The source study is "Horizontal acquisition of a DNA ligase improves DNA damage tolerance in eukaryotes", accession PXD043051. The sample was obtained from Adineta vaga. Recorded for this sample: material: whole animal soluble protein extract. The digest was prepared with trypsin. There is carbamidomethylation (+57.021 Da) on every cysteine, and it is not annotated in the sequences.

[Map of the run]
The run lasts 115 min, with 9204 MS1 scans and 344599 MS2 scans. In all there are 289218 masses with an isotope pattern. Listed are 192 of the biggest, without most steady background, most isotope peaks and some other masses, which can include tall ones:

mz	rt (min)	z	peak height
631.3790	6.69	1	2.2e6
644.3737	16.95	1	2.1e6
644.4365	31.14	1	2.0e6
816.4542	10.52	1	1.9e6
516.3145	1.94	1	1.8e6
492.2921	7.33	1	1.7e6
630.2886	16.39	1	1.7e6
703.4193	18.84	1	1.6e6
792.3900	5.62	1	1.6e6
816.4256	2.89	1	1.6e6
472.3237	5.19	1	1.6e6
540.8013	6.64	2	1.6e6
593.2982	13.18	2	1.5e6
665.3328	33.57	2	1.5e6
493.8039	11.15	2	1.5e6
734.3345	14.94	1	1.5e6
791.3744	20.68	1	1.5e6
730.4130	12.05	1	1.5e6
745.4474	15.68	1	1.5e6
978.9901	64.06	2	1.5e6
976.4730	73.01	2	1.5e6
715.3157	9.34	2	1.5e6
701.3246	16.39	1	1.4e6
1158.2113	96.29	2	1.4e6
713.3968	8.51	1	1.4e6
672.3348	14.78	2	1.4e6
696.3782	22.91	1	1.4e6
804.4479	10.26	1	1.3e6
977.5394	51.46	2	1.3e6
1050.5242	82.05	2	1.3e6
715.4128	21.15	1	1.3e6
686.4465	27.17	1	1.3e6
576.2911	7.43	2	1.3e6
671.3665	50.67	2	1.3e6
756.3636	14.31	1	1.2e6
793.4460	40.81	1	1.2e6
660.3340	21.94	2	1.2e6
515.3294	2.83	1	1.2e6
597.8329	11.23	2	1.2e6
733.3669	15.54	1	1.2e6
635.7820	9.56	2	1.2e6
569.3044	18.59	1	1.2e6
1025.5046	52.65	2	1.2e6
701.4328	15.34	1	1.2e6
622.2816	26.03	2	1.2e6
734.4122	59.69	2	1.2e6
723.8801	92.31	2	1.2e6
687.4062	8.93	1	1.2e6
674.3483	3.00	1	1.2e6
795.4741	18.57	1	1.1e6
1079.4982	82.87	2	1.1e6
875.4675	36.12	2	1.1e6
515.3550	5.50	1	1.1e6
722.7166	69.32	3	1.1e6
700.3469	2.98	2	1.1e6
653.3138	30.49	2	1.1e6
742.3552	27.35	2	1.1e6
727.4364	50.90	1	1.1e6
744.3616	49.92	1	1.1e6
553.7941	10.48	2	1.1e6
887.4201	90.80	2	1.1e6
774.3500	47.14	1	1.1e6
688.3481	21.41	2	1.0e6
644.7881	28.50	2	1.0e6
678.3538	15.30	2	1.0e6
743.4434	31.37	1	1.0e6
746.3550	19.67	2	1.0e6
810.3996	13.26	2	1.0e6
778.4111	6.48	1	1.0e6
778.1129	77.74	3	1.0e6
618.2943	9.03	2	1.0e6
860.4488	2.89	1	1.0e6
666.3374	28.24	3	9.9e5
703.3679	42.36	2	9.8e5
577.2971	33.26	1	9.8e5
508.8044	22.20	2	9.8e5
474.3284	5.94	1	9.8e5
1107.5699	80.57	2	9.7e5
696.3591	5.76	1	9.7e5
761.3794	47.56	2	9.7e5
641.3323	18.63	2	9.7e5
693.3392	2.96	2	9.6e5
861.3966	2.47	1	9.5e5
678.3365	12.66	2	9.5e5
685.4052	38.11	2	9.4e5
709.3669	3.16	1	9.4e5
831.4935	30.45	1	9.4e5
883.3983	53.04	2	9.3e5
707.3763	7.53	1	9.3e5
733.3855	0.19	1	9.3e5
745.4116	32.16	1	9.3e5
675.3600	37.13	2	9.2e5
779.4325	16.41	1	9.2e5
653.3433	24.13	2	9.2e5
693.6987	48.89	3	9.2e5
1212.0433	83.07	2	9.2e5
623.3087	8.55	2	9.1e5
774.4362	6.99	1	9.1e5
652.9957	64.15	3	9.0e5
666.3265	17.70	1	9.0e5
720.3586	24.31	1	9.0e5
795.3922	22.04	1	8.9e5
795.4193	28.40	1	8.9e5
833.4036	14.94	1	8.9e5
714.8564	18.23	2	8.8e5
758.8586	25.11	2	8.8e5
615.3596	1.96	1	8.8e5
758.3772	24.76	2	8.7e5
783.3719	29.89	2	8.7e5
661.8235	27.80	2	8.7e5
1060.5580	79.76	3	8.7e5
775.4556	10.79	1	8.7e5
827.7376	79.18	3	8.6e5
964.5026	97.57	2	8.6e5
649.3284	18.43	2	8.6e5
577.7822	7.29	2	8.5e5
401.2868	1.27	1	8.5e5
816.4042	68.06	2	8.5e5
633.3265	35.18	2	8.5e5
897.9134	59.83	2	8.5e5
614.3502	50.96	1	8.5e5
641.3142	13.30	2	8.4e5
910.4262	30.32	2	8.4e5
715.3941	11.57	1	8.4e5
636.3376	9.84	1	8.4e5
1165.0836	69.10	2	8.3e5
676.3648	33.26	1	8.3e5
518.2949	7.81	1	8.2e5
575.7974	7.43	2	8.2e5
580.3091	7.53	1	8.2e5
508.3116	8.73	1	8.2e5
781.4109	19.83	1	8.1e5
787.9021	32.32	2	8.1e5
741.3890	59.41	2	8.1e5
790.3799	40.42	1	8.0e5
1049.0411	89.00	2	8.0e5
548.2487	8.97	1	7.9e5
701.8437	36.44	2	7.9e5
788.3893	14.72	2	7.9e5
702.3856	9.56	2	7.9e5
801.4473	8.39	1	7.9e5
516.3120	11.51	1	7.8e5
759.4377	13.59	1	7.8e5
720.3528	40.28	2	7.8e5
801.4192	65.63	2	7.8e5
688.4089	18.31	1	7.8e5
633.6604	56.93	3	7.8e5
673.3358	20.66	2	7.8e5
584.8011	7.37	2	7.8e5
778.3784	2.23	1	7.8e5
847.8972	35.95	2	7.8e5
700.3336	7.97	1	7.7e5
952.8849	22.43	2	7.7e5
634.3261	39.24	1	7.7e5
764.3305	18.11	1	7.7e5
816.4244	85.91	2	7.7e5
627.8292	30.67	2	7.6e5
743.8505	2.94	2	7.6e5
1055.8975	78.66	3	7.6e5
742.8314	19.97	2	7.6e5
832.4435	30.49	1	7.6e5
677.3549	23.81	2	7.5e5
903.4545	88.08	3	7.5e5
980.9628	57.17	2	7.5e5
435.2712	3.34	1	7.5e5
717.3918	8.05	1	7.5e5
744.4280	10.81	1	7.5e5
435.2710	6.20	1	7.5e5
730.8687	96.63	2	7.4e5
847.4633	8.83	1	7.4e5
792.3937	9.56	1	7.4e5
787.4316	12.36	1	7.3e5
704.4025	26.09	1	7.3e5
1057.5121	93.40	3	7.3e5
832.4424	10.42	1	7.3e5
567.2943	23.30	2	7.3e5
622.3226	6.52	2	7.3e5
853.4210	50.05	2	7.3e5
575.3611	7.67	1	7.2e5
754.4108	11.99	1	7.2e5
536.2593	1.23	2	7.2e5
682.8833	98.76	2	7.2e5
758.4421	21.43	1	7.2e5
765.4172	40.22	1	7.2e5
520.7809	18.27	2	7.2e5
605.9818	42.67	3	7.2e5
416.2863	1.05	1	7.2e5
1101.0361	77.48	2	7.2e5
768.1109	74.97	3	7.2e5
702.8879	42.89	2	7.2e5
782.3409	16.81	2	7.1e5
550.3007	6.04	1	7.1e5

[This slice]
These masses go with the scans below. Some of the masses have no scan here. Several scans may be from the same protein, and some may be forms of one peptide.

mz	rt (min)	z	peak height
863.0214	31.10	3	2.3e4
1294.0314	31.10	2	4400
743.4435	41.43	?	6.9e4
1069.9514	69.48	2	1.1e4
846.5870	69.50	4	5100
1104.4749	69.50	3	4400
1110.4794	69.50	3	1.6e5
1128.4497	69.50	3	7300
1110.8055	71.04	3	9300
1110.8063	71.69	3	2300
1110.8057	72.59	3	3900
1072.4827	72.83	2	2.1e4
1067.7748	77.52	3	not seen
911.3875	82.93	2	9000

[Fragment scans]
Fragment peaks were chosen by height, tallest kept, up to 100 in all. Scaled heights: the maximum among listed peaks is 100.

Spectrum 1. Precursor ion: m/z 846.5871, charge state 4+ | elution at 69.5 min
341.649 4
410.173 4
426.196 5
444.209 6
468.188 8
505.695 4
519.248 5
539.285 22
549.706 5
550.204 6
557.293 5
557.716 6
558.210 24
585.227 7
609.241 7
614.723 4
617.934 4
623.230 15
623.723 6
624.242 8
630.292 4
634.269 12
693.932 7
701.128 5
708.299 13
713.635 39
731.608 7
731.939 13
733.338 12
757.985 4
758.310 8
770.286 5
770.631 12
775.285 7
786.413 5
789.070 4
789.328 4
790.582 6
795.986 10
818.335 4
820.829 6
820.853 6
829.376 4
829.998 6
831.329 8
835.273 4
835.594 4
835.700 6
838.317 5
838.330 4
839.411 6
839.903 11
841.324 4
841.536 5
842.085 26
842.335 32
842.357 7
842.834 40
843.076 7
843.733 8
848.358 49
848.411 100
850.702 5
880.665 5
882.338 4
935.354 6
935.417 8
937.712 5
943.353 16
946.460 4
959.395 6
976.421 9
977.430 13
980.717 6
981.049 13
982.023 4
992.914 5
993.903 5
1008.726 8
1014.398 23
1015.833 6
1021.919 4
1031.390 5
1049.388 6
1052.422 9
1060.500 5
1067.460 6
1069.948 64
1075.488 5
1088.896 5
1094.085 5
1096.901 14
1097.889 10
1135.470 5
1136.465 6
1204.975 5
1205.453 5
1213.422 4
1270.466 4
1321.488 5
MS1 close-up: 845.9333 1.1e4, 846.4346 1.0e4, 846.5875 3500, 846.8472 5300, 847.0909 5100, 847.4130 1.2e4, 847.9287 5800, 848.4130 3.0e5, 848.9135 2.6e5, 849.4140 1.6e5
Plausible peptides: {"DNLTLWTTDM[Oxidation]PGDNDNAHNEVQDVDDEQK and a calcium ion in place of two protons (+37.947 Da), position not fixed by the fragments": "unlikely, 25%", "DNLTLW[Oxidation]TTDMPGDNDNAHNEVQDVDDEQK with a calcium ion in place of two protons (+37.947 Da); the site is not settled": "unlikely, 10%", "something unlisted": "likely, 65%"}
Protein: 14-3-3 protein epsilon (EDS130_LOCUS19918, A0A815H153, Adineta ricciae), if the peptide is right
Annotation for the first candidate:
- b4-H2O, 426.196
- b4, 444.209
- y4, 519.248
- b5-H2O, 539.285
- b5, 557.293
- y5, 634.269
- y19(3+), 713.635
- y6, 733.338
- y27(4+), 789.328
- y14(2+), 820.853
- y7-NH3, 831.329
- p-H2O(4+), 842.085
- p-NH3(4+), 842.335
- y7, 848.358
- y8-NH3, 959.395
- y8, 976.421
- y25(3+), 980.717
- y25(3+) M+1, 981.049
- y17(2+), 992.914
- y26(3+), 1014.398
- y19(2+), 1069.948
- y9, 1075.488
- y22(2+), 1270.466

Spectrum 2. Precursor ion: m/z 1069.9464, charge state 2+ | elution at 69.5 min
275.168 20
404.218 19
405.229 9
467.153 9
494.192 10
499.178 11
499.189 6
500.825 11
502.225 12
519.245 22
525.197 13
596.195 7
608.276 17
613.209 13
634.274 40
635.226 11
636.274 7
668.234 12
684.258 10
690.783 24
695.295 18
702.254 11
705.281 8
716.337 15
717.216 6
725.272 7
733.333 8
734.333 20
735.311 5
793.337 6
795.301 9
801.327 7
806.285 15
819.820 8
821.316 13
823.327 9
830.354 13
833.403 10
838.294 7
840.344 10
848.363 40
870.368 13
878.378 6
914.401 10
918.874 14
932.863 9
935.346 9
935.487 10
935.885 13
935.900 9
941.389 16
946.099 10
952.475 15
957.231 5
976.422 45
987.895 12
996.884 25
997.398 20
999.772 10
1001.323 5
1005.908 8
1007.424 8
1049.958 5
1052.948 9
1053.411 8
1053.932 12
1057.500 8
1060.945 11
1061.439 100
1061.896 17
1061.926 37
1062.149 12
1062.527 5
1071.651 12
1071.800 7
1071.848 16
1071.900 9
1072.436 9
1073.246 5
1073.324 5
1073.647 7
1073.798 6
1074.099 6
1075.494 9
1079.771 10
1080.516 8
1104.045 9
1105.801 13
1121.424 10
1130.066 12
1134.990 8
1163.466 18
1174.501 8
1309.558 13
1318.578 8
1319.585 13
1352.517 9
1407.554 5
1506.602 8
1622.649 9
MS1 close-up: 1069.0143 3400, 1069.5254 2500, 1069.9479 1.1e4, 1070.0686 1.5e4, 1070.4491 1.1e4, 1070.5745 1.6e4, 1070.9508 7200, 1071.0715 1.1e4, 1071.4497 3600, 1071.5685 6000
Plausible peptides: {"PGDNDNAHNEVQDVDDEQK": "confident, 99%"}
Protein: 14-3-3 protein epsilon (EDS130_LOCUS19918, A0A815H153, Adineta ricciae)
Annotation:
- y2, 275.168
- y3, 404.218
- b5, 499.178
- y4, 519.245
- b6-NH3, 596.195
- b6, 613.209
- y5, 634.274
- b7, 684.258
- y6, 733.333
- b8, 821.316
- y7-H2O, 830.354
- y7, 848.363
- y15(2+), 878.378
- b17(2+), 932.863
- b9, 935.346
- y8, 976.422
- b18-H2O(2+), 987.895
- b18(2+), 996.884
- y9-H2O, 1057.500
- p-H2O(2+), 1060.945
- p-NH3(2+), 1061.439
- y9, 1075.494
- b11, 1163.466
- y11, 1318.578

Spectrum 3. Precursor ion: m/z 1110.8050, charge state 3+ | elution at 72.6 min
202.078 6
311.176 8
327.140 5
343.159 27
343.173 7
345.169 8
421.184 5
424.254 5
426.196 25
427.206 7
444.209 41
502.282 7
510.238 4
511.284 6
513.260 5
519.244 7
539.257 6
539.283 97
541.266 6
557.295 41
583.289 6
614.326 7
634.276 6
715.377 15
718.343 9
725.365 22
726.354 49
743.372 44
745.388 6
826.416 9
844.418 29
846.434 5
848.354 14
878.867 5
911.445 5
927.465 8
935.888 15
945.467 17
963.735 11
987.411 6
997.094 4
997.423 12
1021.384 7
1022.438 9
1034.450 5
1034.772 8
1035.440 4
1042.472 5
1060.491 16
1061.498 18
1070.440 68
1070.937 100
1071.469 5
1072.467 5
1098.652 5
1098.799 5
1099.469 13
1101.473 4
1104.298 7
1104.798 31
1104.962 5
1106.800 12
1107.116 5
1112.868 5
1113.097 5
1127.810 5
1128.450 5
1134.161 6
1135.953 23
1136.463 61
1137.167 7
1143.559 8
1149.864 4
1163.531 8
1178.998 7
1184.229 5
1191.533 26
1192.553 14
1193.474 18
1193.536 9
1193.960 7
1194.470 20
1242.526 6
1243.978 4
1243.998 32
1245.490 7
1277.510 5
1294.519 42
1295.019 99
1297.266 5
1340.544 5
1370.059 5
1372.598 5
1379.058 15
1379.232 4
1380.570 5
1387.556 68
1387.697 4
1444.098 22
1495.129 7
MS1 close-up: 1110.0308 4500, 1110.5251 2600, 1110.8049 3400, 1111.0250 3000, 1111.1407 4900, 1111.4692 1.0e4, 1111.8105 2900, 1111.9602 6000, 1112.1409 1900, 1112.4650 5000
Plausible peptides: {"DNLTLWTTDMPGDNDNAHN[Deamidated]EVQDVDDEQK": "possible, 40%", "DNLTLWTTDMPGDNDN[Deamidated]AHNEVQDVDDEQK": "unlikely, 35%", "DNLTLWTTDMPGDNDNAHNEVQ[Deamidated]DVDDEQK": "unlikely, 15%", "DNLTLWTTDMPGDN[Deamidated]DNAHNEVQDVDDEQK": "unlikely, 5%"}
Protein: 14-3-3 protein epsilon (EDS130_LOCUS19918, A0A815H153, Adineta ricciae)
Annotation for the first candidate:
- a2, 202.078
- b3, 343.159
- b4-H2O, 426.196
- b4, 444.209
- y4, 519.244
- b5-H2O, 539.283
- b5, 557.295
- y5, 634.276
- a6, 715.377
- b6-H2O, 725.365
- b6-NH3, 726.354
- b6, 743.372
- b7-H2O, 826.416
- b7, 844.418
- y7, 848.354
- y15(2+), 878.867
- b8-H2O, 927.465
- y16(2+), 935.888
- b8, 945.467
- b18-H2O(2+), 997.423
- y27(3+), 1034.450
- b9-H2O, 1042.472
- b9, 1060.491
- b9 M+1, 1061.498
- y19(2+), 1070.440
- y19(2+) M+1, 1070.937
- y28(3+), 1072.467
- p-H2O(3+), 1104.798
- b20(2+), 1128.450
- y20(2+), 1135.953
- y20(2+) M+1, 1136.463
- b10, 1191.533
- y21(2+), 1193.474
- y22(2+), 1243.998
- y23(2+), 1294.519
- y23(2+) M+1, 1295.019
- b24-NH3(2+), 1340.544
- y24-NH3(2+), 1379.058
- y24(2+), 1387.556
- y25(2+), 1444.098

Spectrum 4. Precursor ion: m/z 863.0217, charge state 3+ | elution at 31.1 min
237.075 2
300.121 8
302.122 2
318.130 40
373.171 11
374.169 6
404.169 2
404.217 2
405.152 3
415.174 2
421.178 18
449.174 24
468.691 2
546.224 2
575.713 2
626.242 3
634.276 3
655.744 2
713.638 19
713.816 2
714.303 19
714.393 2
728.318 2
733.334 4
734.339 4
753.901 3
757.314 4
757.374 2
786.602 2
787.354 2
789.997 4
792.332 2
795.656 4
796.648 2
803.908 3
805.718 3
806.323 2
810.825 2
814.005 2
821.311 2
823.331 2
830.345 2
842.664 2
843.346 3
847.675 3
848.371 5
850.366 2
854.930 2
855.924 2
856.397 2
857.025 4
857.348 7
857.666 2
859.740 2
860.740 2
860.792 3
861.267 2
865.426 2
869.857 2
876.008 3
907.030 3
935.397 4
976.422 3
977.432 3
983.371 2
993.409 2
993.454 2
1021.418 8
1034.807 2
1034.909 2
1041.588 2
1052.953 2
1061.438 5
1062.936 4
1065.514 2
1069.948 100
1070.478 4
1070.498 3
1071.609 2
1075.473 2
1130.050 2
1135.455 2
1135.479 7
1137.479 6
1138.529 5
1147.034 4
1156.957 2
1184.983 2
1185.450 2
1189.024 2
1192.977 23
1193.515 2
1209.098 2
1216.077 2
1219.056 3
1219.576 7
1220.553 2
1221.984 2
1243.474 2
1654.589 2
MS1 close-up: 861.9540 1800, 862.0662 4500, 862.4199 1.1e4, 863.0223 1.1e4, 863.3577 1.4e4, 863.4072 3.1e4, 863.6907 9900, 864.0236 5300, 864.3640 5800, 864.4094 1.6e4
Against scan 2, the neutral mass is about 448.17 Da heavier. The peaks in common include scan 2's y3, y5, y6, y7, y8 and y9. Shifted by that mass, divided by the ion's charge: scan 2's b17(2+) to 1156.957 (b21(2+) here).
Plausible peptides: {"TTDMPGDNDNAHNEVQDVDDEQK": "confident, 99%"}
Protein: 14-3-3 protein epsilon (EDS130_LOCUS19918, A0A815H153, Adineta ricciae)
Annotation:
- b3-H2O, 300.121
- b3, 318.130
- y3, 404.217
- a4, 421.178
- b4, 449.174
- b5, 546.224
- b12-H2O(2+), 626.242
- y5, 634.276
- y12(2+), 728.318
- y6, 733.334
- y20(3+), 757.314
- y21(3+), 795.656
- b15(2+), 806.323
- y7-H2O, 830.345
- y7, 848.371
- p-H2O(3+), 857.025
- p-NH3(3+), 857.348
- y15-NH3(2+), 869.857
- y16(2+), 935.397
- y8, 976.422
- y8 M+1, 977.432
- y18(2+), 1021.418
- b19(2+), 1034.909
- y19-NH3(2+), 1061.438
- y19(2+), 1069.948
- y9, 1075.473
- y20(2+), 1135.455
- b21(2+), 1156.957
- y21(2+), 1192.977

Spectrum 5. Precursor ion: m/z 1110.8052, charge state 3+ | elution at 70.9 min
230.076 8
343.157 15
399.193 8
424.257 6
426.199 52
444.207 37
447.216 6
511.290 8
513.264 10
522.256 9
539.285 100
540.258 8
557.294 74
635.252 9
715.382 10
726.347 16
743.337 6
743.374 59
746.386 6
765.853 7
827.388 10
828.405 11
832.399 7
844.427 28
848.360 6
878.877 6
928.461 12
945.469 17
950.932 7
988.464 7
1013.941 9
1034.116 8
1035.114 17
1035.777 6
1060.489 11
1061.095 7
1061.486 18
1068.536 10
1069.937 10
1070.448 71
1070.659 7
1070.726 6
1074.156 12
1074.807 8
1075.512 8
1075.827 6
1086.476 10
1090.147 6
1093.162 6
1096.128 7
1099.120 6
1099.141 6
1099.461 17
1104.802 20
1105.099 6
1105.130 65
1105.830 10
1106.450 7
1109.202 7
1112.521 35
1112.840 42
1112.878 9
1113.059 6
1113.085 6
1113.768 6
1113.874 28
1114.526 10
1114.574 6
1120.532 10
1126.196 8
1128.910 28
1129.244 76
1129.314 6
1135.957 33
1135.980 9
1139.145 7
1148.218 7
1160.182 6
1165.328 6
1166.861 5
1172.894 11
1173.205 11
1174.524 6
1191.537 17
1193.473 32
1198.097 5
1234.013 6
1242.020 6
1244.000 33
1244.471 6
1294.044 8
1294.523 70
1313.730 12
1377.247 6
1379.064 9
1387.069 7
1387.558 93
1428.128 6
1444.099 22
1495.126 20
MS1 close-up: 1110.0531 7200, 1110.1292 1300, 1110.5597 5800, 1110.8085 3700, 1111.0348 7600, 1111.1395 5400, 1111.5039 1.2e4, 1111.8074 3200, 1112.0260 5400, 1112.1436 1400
Plausible peptides: {"DNLTLWTTDMPGDNDNAHN[Deamidated]EVQDVDDEQK": "unlikely, 25%", "DNLTLWTTDMPGDNDN[Deamidated]AHNEVQDVDDEQK": "unlikely, 20%", "DNLTLWTTDMPGDNDNAHNEVQ[Deamidated]DVDDEQK": "unlikely, 15%", "DNLTLWTTDMPGDNDNAHNEVQDVDDEQ[Deamidated]K": "unlikely, 10%", "something unlisted": "unlikely, 30%"}
Protein: 14-3-3 protein epsilon (EDS130_LOCUS19918, A0A815H153, Adineta ricciae), if the peptide is right
Annotation for the first candidate:
- b2, 230.076
- b3, 343.157
- b4-H2O, 426.199
- b4, 444.207
- b5-H2O, 539.285
- b5-NH3, 540.258
- b5, 557.294
- a6, 715.382
- b6-NH3, 726.347
- b6, 743.374
- b7-NH3, 827.388
- b7, 844.427
- y7, 848.360
- y15(2+), 878.877
- b8, 945.469
- b9, 1060.489
- y19(2+), 1070.448
- p-H2O(3+), 1104.802
- p-NH3(3+), 1105.130
- y20(2+), 1135.957
- b10-NH3, 1174.524
- b10, 1191.537
- y21(2+), 1193.473
- b22(2+), 1242.020
- y22(2+), 1244.000
- y23(2+), 1294.523
- y24-NH3(2+), 1379.064
- y24(2+), 1387.558
- y25(2+), 1444.099

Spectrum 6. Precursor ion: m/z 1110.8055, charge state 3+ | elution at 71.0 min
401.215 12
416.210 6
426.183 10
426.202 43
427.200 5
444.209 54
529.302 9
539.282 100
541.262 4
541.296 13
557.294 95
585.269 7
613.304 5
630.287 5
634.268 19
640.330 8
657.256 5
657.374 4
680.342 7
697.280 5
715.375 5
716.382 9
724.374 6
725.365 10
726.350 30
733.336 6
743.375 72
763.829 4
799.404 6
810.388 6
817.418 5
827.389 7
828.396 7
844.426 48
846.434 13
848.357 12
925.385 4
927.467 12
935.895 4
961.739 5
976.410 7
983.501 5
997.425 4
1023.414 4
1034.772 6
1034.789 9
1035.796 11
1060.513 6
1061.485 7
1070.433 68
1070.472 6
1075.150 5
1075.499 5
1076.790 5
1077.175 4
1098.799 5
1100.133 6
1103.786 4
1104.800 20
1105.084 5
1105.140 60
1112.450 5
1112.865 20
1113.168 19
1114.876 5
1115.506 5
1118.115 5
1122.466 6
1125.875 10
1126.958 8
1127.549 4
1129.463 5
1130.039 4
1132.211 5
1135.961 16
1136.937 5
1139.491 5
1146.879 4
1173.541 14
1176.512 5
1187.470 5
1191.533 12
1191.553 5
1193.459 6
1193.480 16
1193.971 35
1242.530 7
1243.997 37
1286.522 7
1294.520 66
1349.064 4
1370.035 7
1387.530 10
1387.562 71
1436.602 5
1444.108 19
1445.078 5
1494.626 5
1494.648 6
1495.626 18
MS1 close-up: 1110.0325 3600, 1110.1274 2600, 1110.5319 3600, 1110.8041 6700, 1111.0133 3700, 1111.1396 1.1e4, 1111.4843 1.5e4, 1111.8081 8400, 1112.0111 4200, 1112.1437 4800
Plausible peptides: {"DNLTLWTTDMPGDNDN[Deamidated]AHNEVQDVDDEQK": "unlikely, 35%", "DNLTLWTTDMPGDN[Deamidated]DNAHNEVQDVDDEQK": "unlikely, 30%", "DNLTLWTTDMPGDNDNAHN[Deamidated]EVQDVDDEQK": "unlikely, 25%"}
Protein: 14-3-3 protein epsilon (EDS130_LOCUS19918, A0A815H153, Adineta ricciae)
Annotation for the first candidate:
- b4-H2O, 426.202
- b4, 444.209
- a5, 529.302
- b5-H2O, 539.282
- b5, 557.294
- y5, 634.268
- a6, 715.375
- b6-H2O, 725.365
- b6-NH3, 726.350
- y6, 733.336
- b6, 743.375
- y13(2+), 763.829
- b7-NH3, 827.389
- b7-NH3 M+1, 828.396
- b7, 844.426
- y7, 848.357
- b8-H2O, 927.467
- y16(2+), 935.895
- y8, 976.410
- b9, 1060.513
- y19(2+), 1070.433
- y9, 1075.499
- p-H2O(3+), 1104.800
- p-NH3(3+), 1105.140
- y20-H2O(2+), 1126.958
- y20(2+), 1135.961
- b10-H2O, 1173.541
- b10, 1191.533
- y21(2+), 1193.480
- y22(2+), 1243.997
- y23(2+), 1294.520
- b24(2+), 1349.064
- y24(2+), 1387.562
- y25(2+), 1444.108
- y26(2+), 1494.626

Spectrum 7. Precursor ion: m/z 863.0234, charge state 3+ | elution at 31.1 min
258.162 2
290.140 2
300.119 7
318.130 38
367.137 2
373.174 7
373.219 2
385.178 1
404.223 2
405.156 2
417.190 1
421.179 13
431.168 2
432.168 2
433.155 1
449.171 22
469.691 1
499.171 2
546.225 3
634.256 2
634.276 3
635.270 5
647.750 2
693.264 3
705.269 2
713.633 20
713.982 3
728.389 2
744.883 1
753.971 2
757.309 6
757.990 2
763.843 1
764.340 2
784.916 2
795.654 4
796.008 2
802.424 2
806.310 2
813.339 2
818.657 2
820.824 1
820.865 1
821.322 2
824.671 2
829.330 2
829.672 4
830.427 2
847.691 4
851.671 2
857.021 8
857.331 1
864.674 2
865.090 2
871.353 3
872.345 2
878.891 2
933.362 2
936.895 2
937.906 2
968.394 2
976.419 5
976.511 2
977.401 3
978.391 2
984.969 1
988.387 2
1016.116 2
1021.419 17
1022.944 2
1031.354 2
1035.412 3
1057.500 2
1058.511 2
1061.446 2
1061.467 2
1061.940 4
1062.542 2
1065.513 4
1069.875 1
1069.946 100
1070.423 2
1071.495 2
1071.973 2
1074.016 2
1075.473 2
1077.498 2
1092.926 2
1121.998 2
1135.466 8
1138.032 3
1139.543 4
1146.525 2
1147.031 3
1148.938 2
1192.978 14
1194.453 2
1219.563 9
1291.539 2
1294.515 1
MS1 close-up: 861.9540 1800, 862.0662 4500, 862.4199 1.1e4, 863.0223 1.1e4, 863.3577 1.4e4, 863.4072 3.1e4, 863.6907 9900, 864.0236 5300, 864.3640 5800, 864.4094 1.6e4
Same precursor as scan 4 and at about the same time. The peaks in common include scan 4's y8, y9, y18(2+), y19(2+), y20(2+), y20(3+), y21(2+) and y21(3+).
Plausible peptides: {"TTDMPGDNDNAHNEVQDVDDEQK": "probable, 90%"}
Protein: 14-3-3 protein epsilon (EDS130_LOCUS19918, A0A815H153, Adineta ricciae)
Annotation:
- a3, 290.140
- b3-H2O, 300.119
- b3, 318.130
- b4-H2O, 431.168
- b4, 449.171
- b5, 546.225
- y5, 634.276
- y20(3+), 757.309
- y13(2+), 763.843
- y13(2+) M+1, 764.340
- y21(3+), 795.654
- b15(2+), 806.310
- y14(2+), 820.865
- p-H2O(3+), 857.021
- p-NH3(3+), 857.331
- b18-H2O(2+), 968.394
- y8, 976.419
- b18(2+), 977.401
- y18(2+), 1021.419
- y9-H2O, 1057.500
- y9-H2O M+1, 1058.511
- y19-NH3(2+), 1061.446
- y19-NH3(2+) M+1, 1061.940
- y19(2+), 1069.946
- y9, 1075.473
- y20(2+), 1135.466
- y21(2+), 1192.978

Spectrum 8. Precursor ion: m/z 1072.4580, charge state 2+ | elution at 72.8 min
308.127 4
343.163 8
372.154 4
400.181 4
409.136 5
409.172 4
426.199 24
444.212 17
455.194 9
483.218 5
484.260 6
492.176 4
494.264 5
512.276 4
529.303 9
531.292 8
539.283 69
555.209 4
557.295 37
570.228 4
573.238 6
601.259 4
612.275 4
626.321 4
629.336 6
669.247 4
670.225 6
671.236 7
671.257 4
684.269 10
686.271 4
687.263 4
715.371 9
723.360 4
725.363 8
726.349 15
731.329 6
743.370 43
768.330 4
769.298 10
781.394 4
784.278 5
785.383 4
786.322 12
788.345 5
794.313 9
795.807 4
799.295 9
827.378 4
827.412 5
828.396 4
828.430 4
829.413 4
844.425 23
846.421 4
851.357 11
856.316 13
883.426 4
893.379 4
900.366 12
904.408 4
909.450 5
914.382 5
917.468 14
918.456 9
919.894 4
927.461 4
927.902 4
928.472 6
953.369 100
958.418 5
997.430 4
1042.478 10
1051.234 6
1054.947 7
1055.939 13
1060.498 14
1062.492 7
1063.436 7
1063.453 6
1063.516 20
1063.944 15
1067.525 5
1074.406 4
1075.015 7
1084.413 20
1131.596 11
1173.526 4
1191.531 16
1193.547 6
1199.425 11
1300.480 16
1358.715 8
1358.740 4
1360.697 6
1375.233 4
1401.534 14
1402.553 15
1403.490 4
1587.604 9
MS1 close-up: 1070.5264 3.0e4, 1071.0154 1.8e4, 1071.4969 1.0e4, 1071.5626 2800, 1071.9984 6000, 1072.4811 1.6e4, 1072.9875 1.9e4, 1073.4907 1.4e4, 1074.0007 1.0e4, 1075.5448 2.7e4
Plausible peptides: {"DNLTLWTTDMPGDNDNAHN": "confident, 99%"}
Protein: 14-3-3 protein epsilon (EDS130_LOCUS19918, A0A815H153, Adineta ricciae)
Annotation:
- b3, 343.163
- b4-H2O, 426.199
- b4, 444.212
- y4, 455.194
- b5-H2O, 539.283
- b5, 557.295
- y5, 570.228
- y6, 684.269
- a6, 715.371
- b6-H2O, 725.363
- b6-NH3, 726.349
- b6, 743.370
- y14(2+), 794.313
- y7, 799.295
- b7-NH3, 827.378
- b7, 844.425
- y8, 856.316
- b8-H2O, 927.461
- y9, 953.369
- b18-H2O(2+), 997.430
- b9-H2O, 1042.478
- b9, 1060.498
- p-H2O(2+), 1063.453
- p-NH3(2+), 1063.944
- y10, 1084.413
- b10-H2O, 1173.526
- b10, 1191.531
- y11, 1199.425
- y12, 1300.480
- y13, 1401.534
- y14, 1587.604

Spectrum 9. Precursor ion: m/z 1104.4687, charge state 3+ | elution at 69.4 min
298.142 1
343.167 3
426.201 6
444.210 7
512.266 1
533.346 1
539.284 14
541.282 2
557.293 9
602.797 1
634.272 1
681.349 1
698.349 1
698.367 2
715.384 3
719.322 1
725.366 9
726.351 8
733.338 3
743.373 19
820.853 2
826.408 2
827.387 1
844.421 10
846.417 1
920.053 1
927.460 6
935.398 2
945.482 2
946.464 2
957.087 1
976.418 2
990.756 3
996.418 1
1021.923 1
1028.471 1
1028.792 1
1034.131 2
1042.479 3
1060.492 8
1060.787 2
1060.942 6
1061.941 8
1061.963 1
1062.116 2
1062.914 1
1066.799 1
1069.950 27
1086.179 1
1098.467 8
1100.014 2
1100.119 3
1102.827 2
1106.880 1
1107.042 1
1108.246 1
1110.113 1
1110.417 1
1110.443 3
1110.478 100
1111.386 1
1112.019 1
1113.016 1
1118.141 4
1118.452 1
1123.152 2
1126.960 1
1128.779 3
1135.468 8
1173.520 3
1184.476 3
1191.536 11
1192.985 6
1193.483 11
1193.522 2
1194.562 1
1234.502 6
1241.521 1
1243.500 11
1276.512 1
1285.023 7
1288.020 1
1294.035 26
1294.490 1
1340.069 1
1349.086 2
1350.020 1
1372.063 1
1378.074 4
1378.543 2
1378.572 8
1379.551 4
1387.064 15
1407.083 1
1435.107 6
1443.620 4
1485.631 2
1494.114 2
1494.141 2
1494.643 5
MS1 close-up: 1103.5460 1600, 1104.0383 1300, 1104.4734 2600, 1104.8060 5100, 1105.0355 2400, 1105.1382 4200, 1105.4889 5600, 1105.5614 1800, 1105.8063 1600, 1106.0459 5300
Plausible peptides: {"DNLTLWTT[Dehydrated]DMPGDNDNAHNEVQDVDDEQK": "unlikely, 25%", "DNLTLWTTDMPGD[Dehydrated]NDNAHNEVQDVDDEQK": "unlikely, 5%", "something unlisted": "likely, 70%"}
Protein: 14-3-3 protein epsilon (EDS130_LOCUS19918, A0A815H153, Adineta ricciae), if the peptide is right
Annotation for the first candidate:
- b3, 343.167
- b4-H2O, 426.201
- b4, 444.210
- b5-H2O, 539.284
- b5, 557.293
- y5, 634.272
- a6, 715.384
- y12-H2O(2+), 719.322
- b6-H2O, 725.366
- b6-NH3, 726.351
- y6, 733.338
- b6, 743.373
- y14(2+), 820.853
- b7-H2O, 826.408
- b7-NH3, 827.387
- b7, 844.421
- b8, 927.460
- y16(2+), 935.398
- y8, 976.418
- b9, 1042.479
- y19-H2O(2+), 1060.942
- y19(2+), 1069.950
- p-H2O(3+), 1098.467
- b20-NH3(2+), 1110.443
- y20-NH3(2+), 1126.960
- y20(2+), 1135.468
- b10, 1173.520
- y21-NH3(2+), 1184.476
- y21(2+), 1192.985
- y21(2+) M+1, 1193.483
- y22(2+), 1234.502
- y23-NH3(2+), 1276.512
- y23(2+), 1285.023
- y24(2+), 1378.074
- y24(2+) M+1, 1378.572

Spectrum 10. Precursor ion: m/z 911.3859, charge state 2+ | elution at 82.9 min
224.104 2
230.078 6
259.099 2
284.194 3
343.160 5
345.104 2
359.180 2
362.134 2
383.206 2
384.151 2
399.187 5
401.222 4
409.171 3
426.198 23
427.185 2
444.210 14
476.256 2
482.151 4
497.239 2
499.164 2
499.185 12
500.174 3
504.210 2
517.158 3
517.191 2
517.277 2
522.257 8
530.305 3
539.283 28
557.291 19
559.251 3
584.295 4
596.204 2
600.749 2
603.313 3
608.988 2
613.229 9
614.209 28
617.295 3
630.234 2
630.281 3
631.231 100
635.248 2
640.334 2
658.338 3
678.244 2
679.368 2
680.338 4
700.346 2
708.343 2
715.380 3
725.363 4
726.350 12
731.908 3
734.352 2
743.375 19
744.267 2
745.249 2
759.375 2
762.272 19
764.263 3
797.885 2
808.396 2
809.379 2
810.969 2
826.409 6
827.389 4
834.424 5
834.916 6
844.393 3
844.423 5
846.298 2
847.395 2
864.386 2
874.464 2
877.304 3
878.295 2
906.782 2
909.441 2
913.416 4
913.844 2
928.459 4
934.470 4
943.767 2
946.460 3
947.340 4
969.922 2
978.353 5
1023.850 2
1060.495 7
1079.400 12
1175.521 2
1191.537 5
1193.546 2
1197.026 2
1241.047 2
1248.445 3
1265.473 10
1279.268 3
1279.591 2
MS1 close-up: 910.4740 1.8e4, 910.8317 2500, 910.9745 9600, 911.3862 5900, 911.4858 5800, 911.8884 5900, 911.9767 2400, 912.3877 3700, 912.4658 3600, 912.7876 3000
Relative to scan 8, this peptide measures about 322.14 Da lighter. Shared peaks include that scan's b3, b4, b5, b6, b7, b9 and b10. Moved by the same mass: scan 8's y6 to 362.134 (y3 here), y9 to 631.231 (y6 here), y10 to 762.272 (y7 here), y12 to 978.353 (y9 here), y13 to 1079.400 (y10 here).
Plausible peptides: {"DNLTLWTTDMPGDNDN": "confident, 99%"}
Protein: 14-3-3 protein epsilon (EDS130_LOCUS19918, A0A815H153, Adineta ricciae)
Annotation:
- b2, 230.078
- b3, 343.160
- y3-NH3, 345.104
- y3, 362.134
- int. TLW-H2O, 383.206
- int. PGDN, 384.151
- int. TLW, 401.222
- b4-H2O, 426.198
- b4-NH3, 427.185
- b4, 444.210
- int. WTTD, 504.210
- y5-NH3, 517.158
- b5-H2O, 539.283
- b5, 557.291
- y6-H2O, 613.229
- y6-NH3, 614.209
- y6, 631.231
- a6, 715.380
- b6-H2O, 725.363
- b6-NH3, 726.350
- b6, 743.375
- y7-H2O, 744.267
- y7-NH3, 745.249
- y7, 762.272
- b7-H2O, 826.409
- b7-NH3, 827.389
- b7, 844.423
- y8, 877.304
- b8-NH3, 928.459
- y9, 978.353
- b9, 1060.495
- y10, 1079.400
- b10, 1191.537
- y11-NH3, 1248.445
- y11, 1265.473

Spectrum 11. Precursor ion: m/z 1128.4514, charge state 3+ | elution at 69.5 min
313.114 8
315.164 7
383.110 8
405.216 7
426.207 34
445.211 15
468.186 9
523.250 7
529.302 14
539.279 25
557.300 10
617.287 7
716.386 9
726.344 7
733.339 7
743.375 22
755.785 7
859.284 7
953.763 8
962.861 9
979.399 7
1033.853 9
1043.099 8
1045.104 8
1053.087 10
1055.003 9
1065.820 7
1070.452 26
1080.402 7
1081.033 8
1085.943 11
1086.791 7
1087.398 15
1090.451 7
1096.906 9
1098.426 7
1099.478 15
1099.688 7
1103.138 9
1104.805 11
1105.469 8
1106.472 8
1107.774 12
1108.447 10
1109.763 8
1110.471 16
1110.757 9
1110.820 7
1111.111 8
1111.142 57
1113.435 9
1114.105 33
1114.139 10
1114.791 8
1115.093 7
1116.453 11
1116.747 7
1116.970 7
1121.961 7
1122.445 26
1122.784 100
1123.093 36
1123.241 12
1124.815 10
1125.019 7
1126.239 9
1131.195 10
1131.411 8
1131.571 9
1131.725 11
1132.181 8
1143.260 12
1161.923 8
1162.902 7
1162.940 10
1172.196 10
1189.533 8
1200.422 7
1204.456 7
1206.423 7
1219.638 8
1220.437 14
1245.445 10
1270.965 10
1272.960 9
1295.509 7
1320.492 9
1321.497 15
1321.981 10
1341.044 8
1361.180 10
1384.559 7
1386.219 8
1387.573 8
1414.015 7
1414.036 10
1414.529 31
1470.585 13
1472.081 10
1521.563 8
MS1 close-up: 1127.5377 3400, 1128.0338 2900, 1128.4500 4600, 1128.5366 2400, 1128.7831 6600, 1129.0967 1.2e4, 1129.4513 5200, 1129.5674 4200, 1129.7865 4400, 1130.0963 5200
Plausible peptides: {"DNLTLWTTDMP[Oxidation]GDNDNAHNEVQDVDDEQK and a calcium ion in place of two protons (+37.947 Da), position not fixed by the fragments": "unlikely, 30%", "DNLTLWTTDM[Oxidation]PGDNDNAHNEVQDVDDEQK + a calcium ion in place of two protons (+37.947 Da) (site open)": "unlikely, 10%", "something unlisted": "possible, 60%"}
Protein: 14-3-3 protein epsilon (EDS130_LOCUS19918, A0A815H153, Adineta ricciae), if the peptide is right
Annotation for the first candidate:
- a3, 315.164
- b4-H2O, 426.207
- a5, 529.302
- b5-H2O, 539.279
- b5, 557.300
- b6-NH3, 726.344
- y6, 733.339
- b6, 743.375
- a9, 1070.452
- b9, 1098.426
- p-H2O(3+), 1122.445
- p-NH3(3+), 1122.784
- b21(2+), 1204.456
- y24(2+), 1414.036
- y24(2+) M+1, 1414.529
- y25(2+), 1470.585

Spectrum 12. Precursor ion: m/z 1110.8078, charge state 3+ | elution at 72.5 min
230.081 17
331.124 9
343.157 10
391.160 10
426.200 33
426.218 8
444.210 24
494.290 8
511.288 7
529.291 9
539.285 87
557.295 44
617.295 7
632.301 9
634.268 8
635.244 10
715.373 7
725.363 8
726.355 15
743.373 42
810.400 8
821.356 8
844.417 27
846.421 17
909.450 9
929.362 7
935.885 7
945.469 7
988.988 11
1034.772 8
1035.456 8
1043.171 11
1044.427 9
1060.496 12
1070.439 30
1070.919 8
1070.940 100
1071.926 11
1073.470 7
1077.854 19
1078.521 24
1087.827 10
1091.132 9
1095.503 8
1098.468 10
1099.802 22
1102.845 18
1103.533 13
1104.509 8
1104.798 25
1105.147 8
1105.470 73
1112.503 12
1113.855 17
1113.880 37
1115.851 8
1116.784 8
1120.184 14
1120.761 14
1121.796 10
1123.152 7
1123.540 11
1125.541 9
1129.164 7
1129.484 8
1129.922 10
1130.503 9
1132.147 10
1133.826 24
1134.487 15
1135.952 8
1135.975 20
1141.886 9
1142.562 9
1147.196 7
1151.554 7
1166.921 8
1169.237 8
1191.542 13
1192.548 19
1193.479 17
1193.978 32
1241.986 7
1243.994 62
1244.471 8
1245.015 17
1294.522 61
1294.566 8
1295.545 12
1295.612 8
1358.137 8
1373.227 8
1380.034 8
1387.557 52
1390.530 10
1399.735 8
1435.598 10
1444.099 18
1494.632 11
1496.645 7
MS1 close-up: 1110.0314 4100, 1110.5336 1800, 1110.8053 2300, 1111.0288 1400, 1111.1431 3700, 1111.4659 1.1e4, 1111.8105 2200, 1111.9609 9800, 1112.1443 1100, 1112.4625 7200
Plausible peptides: {"DNLTLWTTDMPGDNDNAHN[Deamidated]EVQDVDDEQK": "unlikely, 30%", "DNLTLWTTDMPGDNDN[Deamidated]AHNEVQDVDDEQK": "unlikely, 25%", "DNLTLWTTDMPGDNDNAHNEVQ[Deamidated]DVDDEQK": "unlikely, 20%", "something unlisted": "unlikely, 25%"}
Protein: 14-3-3 protein epsilon (EDS130_LOCUS19918, A0A815H153, Adineta ricciae), if the peptide is right
Annotation for the first candidate:
- b2, 230.081
- b3, 343.157
- b4-H2O, 426.200
- b4, 444.210
- b5-H2O, 539.285
- b5, 557.295
- y5, 634.268
- a6, 715.373
- b6-H2O, 725.363
- b6-NH3, 726.355
- b6, 743.373
- y14(2+), 821.356
- b7, 844.417
- y16(2+), 935.885
- b8, 945.469
- b9, 1060.496
- y19(2+), 1070.439
- p-H2O(3+), 1104.798
- p-NH3(3+), 1105.147
- y20(2+), 1135.952
- b10, 1191.542
- b10 M+1, 1192.548
- y21(2+), 1193.479
- y21(2+) M+1, 1193.978
- y22(2+), 1243.994
- y23(2+), 1294.522
- y24(2+), 1387.557
- y25-NH3(2+), 1435.598
- y25(2+), 1444.099
- y26(2+), 1494.632

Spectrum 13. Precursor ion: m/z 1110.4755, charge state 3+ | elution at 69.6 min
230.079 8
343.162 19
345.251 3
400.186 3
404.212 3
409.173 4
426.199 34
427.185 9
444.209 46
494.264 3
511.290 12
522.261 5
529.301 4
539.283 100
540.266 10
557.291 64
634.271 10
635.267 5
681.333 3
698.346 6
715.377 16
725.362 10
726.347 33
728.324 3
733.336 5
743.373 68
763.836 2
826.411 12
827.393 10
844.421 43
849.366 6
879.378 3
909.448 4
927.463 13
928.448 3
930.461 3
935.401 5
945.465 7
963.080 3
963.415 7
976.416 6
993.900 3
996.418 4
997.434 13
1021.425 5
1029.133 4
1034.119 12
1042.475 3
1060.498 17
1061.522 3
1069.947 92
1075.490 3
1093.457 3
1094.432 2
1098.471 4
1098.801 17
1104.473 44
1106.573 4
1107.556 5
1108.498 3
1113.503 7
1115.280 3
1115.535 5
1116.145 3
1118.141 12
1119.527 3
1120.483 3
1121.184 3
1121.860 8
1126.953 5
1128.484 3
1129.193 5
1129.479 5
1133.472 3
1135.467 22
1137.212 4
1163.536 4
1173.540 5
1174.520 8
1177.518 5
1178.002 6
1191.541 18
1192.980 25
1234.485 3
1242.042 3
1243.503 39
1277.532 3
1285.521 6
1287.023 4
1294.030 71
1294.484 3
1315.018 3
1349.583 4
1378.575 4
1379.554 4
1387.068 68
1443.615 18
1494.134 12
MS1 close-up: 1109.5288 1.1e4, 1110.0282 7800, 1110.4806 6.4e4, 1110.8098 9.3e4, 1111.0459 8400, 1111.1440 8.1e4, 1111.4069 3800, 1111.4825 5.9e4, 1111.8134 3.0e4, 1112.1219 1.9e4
Compared with scan 7, this peptide measures about 742.36 Da heavier. Recurring here: scan 7's y5, y8, y9, y13(2+), y18(2+), y19(2+), y20(2+) and y21(2+). Moved by the same mass: scan 7's b3 to 1060.498 (b9 here), b4 to 1191.541 (b10 here).
Plausible peptides: {"DNLTLWTTDMPGDNDNAHNEVQDVDDEQK": "confident, 99%"}
Protein: 14-3-3 protein epsilon (EDS130_LOCUS19918, A0A815H153, Adineta ricciae)
Annotation:
- b2, 230.079
- b3, 343.162
- y3, 404.212
- b4-H2O, 426.199
- b4-NH3, 427.185
- b4, 444.209
- a5, 529.301
- b5-H2O, 539.283
- b5-NH3, 540.266
- b5, 557.291
- y5, 634.271
- a6, 715.377
- b6-H2O, 725.362
- b6-NH3, 726.347
- y12(2+), 728.324
- y6, 733.336
- b6, 743.373
- y13(2+), 763.836
- b7-H2O, 826.411
- b7-NH3, 827.393
- b7, 844.421
- b8-H2O, 927.463
- b8-NH3, 928.448
- y16(2+), 935.401
- b8, 945.465
- y8, 976.416
- b18-H2O(2+), 997.434
- y18(2+), 1021.425
- y27(3+), 1034.119
- b9-H2O, 1042.475
- b9, 1060.498
- y19(2+), 1069.947
- y9, 1075.490
- p-H2O(3+), 1104.473
- y20-NH3(2+), 1126.953
- y20(2+), 1135.467
- a10, 1163.536
- b10-H2O, 1173.540
- b10-NH3, 1174.520
- b21(2+), 1177.518
- b10, 1191.541
- y21(2+), 1192.980
- y22-H2O(2+), 1234.485
- y22(2+), 1243.503
- y23-NH3(2+), 1285.521
- y23(2+), 1294.030
- y24-NH3(2+), 1378.575
- y24(2+), 1387.068
- y25(2+), 1443.615
- y26(2+), 1494.134

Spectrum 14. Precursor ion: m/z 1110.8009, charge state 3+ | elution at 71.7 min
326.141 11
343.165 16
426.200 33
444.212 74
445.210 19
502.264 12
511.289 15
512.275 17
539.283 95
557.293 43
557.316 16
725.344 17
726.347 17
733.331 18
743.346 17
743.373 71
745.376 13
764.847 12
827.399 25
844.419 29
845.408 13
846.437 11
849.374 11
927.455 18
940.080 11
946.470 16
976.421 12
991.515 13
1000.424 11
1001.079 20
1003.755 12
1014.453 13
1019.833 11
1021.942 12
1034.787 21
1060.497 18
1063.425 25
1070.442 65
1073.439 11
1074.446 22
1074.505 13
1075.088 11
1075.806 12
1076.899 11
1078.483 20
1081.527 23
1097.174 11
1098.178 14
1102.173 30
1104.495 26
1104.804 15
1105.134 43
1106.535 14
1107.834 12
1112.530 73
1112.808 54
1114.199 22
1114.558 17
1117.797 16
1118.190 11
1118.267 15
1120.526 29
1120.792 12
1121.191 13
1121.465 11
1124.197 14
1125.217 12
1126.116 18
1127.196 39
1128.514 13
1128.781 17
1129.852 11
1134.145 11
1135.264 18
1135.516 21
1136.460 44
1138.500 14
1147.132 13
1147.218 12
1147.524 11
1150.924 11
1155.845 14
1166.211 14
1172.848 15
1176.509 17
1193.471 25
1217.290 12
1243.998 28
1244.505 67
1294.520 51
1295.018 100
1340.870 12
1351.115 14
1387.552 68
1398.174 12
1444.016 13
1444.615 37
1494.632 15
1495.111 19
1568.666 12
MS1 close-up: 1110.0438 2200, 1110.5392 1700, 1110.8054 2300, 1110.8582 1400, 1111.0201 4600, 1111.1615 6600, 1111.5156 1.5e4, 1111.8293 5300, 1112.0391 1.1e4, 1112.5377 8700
Plausible peptides: {"DNLTLWTTDMPGDNDNAHN[Deamidated]EVQDVDDEQK": "unlikely, 35%", "DNLTLWTTDMPGDNDN[Deamidated]AHNEVQDVDDEQK": "unlikely, 30%", "DNLTLWTTDMPGDN[Deamidated]DNAHNEVQDVDDEQK": "unlikely, 20%", "something unlisted": "unlikely, 15%"}
Protein: 14-3-3 protein epsilon (EDS130_LOCUS19918, A0A815H153, Adineta ricciae)
Annotation for the first candidate:
- b3, 343.165
- b4-H2O, 426.200
- b4, 444.212
- int. TLWT, 502.264
- b5-H2O, 539.283
- b5, 557.293
- b6-NH3, 726.347
- y6, 733.331
- b6, 743.373
- b7-NH3, 827.399
- b7, 844.419
- b8-H2O, 927.455
- y8, 976.421
- b9, 1060.497
- y19(2+), 1070.442
- p-H2O(3+), 1104.804
- p-NH3(3+), 1105.134
- y21(2+), 1193.471
- y22(2+), 1243.998
- y22(2+) M+1, 1244.505
- y23(2+), 1294.520
- y23(2+) M+1, 1295.018
- y24(2+), 1387.552
- y26(2+), 1494.632

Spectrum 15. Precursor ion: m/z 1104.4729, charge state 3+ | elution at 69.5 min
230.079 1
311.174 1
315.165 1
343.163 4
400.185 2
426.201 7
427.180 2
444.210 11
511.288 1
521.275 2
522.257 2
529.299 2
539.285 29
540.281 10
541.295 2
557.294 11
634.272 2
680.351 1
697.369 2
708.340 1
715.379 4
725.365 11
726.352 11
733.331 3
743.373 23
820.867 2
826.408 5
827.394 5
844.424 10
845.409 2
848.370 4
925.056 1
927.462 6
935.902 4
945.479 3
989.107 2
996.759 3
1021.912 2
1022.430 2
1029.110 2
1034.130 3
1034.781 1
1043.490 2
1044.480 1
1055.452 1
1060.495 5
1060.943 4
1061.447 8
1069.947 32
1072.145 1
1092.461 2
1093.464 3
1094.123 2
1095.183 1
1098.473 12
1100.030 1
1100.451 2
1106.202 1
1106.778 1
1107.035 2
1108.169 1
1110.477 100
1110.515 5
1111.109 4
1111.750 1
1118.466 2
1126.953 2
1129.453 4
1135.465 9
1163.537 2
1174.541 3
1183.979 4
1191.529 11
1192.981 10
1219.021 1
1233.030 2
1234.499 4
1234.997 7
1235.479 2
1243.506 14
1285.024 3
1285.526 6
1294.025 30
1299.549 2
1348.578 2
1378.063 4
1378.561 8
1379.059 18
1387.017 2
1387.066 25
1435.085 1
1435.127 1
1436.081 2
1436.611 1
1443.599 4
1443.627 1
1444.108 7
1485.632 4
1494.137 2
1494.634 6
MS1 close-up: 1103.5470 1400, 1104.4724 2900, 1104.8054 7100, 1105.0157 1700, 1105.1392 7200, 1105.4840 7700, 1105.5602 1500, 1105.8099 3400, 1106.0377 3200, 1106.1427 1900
Plausible peptides: {"DNLTLWTTDMPGDND[Dehydrated]NAHNEVQDVDDEQK": "unlikely, 15%", "DNLTLWTTDMPGD[Dehydrated]NDNAHNEVQDVDDEQK": "unlikely, 15%", "something unlisted": "likely, 70%"}
Protein: 14-3-3 protein epsilon (EDS130_LOCUS19918, A0A815H153, Adineta ricciae), if the peptide is right
Annotation for the first candidate:
- b2, 230.079
- a3, 315.165
- b3, 343.163
- b4-H2O, 426.201
- b4-NH3, 427.180
- b4, 444.210
- a5, 529.299
- b5-H2O, 539.285
- b5, 557.294
- y5, 634.272
- a6, 715.379
- b6-H2O, 725.365
- b6-NH3, 726.352
- y6, 733.331
- b6, 743.373
- y14(2+), 820.867
- b7-H2O, 826.408
- b7-NH3, 827.394
- b7, 844.424
- y7, 848.370
- b8-H2O, 927.462
- b8, 945.479
- b9, 1060.495
- y19(2+), 1060.943
- y19(2+) M+1, 1061.447
- p-H2O(3+), 1098.473
- a10, 1163.537
- y21(2+), 1183.979
- b10, 1191.529
- y22(2+), 1234.499
- y22(2+) M+1, 1234.997
- y23(2+), 1285.024
- y23(2+) M+1, 1285.526
- y24(2+), 1378.063
- y24(2+) M+1, 1378.561
- y24(2+) M+2, 1379.059
- b13-NH3, 1443.599

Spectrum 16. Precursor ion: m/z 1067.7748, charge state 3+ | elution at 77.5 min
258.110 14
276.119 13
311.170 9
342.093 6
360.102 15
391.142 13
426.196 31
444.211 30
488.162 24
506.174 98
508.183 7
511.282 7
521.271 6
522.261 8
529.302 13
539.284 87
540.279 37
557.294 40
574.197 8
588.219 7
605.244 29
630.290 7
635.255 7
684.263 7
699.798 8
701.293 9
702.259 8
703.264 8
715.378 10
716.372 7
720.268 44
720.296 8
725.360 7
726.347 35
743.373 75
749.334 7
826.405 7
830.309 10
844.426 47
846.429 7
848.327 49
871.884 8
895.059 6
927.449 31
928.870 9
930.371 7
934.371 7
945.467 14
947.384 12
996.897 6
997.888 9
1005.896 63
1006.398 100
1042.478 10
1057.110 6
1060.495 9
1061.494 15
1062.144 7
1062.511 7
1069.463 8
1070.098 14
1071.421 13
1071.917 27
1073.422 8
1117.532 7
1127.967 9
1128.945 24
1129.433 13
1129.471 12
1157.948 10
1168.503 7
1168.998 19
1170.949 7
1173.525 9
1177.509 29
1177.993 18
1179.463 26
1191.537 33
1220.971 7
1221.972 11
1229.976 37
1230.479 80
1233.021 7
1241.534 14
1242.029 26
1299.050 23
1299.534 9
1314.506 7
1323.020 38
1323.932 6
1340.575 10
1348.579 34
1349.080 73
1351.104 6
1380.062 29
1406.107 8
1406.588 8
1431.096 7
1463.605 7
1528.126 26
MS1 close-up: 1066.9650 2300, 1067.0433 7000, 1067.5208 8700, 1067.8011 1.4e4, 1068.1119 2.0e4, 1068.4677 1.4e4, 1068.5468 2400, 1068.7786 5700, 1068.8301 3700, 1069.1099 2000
Against scan 13, the neutral mass is about 128.10 Da lighter. The peaks in common include scan 13's b4, b5, b6, b7, b8, b9, b10 and b21(2+). Moved by the same mass, divided by the ion's charge: that scan's y5 to 506.174 (y4 here), y6 to 605.244 (y5 here), y8 to 848.327 (y7 here), y9 to 947.384 (y8 here), y13(2+) to 699.798 (y12(2+) here).
Plausible peptides: {"DNLTLWTTDMPGDNDNAHNEVQDVDDEQ": "confident, 99%"}
Protein: 14-3-3 protein epsilon (EDS130_LOCUS19918, A0A815H153, Adineta ricciae)
Annotation:
- y2-H2O, 258.110
- y2, 276.119
- int. DDE-H2O, 342.093
- int. DDE, 360.102
- y3, 391.142
- b4-H2O, 426.196
- b4, 444.211
- y4-H2O, 488.162
- y4, 506.174
- a5, 529.302
- b5-H2O, 539.284
- b5, 557.294
- y5-NH3, 588.219
- y5, 605.244
- y12(2+), 699.798
- y6-H2O, 702.259
- a6, 715.378
- y6, 720.268
- b6-H2O, 725.360
- b6-NH3, 726.347
- b6, 743.373
- b7-H2O, 826.405
- y7-H2O, 830.309
- b7, 844.426
- y7, 848.327
- b8-H2O, 927.449
- y16(2+), 928.870
- y8-NH3, 930.371
- b8, 945.467
- y8, 947.384
- y18-H2O(2+), 996.897
- y18(2+), 1005.896
- y18(2+) M+1, 1006.398
- b9-H2O, 1042.478
- b9, 1060.495
- y19(2+), 1071.421
- y19(2+) M+1, 1071.917
- b20(2+), 1127.967
- y20(2+), 1128.945
- b21-H2O(2+), 1168.503
- b21-NH3(2+), 1168.998
- y21-NH3(2+), 1170.949
- b10-H2O, 1173.525
- b21(2+), 1177.509
- y21(2+), 1179.463
- b10, 1191.537
- y22-H2O(2+), 1220.971
- y22(2+), 1229.976
- y22(2+) M+1, 1230.479
- b22-NH3(2+), 1233.021
- b22(2+), 1241.534
- b22(2+) M+1, 1242.029
- b23(2+), 1299.050
- y23-NH3(2+), 1314.506
- y23(2+), 1323.020
- b24(2+), 1348.579
- b24(2+) M+1, 1349.080
- b25(2+), 1406.107
- b26(2+), 1463.605
- b27(2+), 1528.126

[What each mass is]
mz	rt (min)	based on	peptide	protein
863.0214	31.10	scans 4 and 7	TTDMPGDNDNAHNEVQDVDDEQK	14-3-3 protein epsilon (A0A815H153)
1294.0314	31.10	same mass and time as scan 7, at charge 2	TTDMPGDNDNAHNEVQDVDDEQK	14-3-3 protein epsilon (A0A815H153)
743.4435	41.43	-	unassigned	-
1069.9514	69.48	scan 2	PGDNDNAHNEVQDVDDEQK	14-3-3 protein epsilon (A0A815H153)
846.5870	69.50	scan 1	DNLTLWTTDM[Oxidation]PGDNDNAHNEVQDVDDEQK with a calcium ion in place of two protons (+37.947 Da) (unlocalised) (only a guess)	14-3-3 protein epsilon (A0A815H153), if the peptide is right
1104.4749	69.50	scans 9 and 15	DNLTLWTT[Dehydrated]DMPGDNDNAHNEVQDVDDEQK (only a guess)	14-3-3 protein epsilon (A0A815H153), if the peptide is right
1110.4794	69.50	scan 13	DNLTLWTTDMPGDNDNAHNEVQDVDDEQK	14-3-3 protein epsilon (A0A815H153)
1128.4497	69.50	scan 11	DNLTLWTTDMP[Oxidation]GDNDNAHNEVQDVDDEQK and a calcium ion in place of two protons (+37.947 Da), position not fixed by the fragments (only a guess)	14-3-3 protein epsilon (A0A815H153), if the peptide is right
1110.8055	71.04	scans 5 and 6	DNLTLWTTDMPGDNDN[Deamidated]AHNEVQDVDDEQK (site uncertain)	14-3-3 protein epsilon (A0A815H153)
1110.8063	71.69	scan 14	DNLTLWTTDMPGDNDNAHN[Deamidated]EVQDVDDEQK (site uncertain)	14-3-3 protein epsilon (A0A815H153)
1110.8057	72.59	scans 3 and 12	DNLTLWTTDMPGDNDNAHN[Deamidated]EVQDVDDEQK (site uncertain)	14-3-3 protein epsilon (A0A815H153)
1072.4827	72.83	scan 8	DNLTLWTTDMPGDNDNAHN	14-3-3 protein epsilon (A0A815H153)
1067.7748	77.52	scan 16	DNLTLWTTDMPGDNDNAHNEVQDVDDEQ	14-3-3 protein epsilon (A0A815H153)
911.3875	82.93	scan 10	DNLTLWTTDMPGDNDN	14-3-3 protein epsilon (A0A815H153)

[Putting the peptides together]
- Scans 2, 3, 4, 6, 7, 8, 10, 13, 14 and 16: 6 peptides of 14-3-3 protein epsilon (EDS130_LOCUS19918, A0A815H153, Adineta ricciae). These scans cover residues 227-255 of its 255 residues. Scans 1, 5, 9, 11, 12 and 15 may belong here too.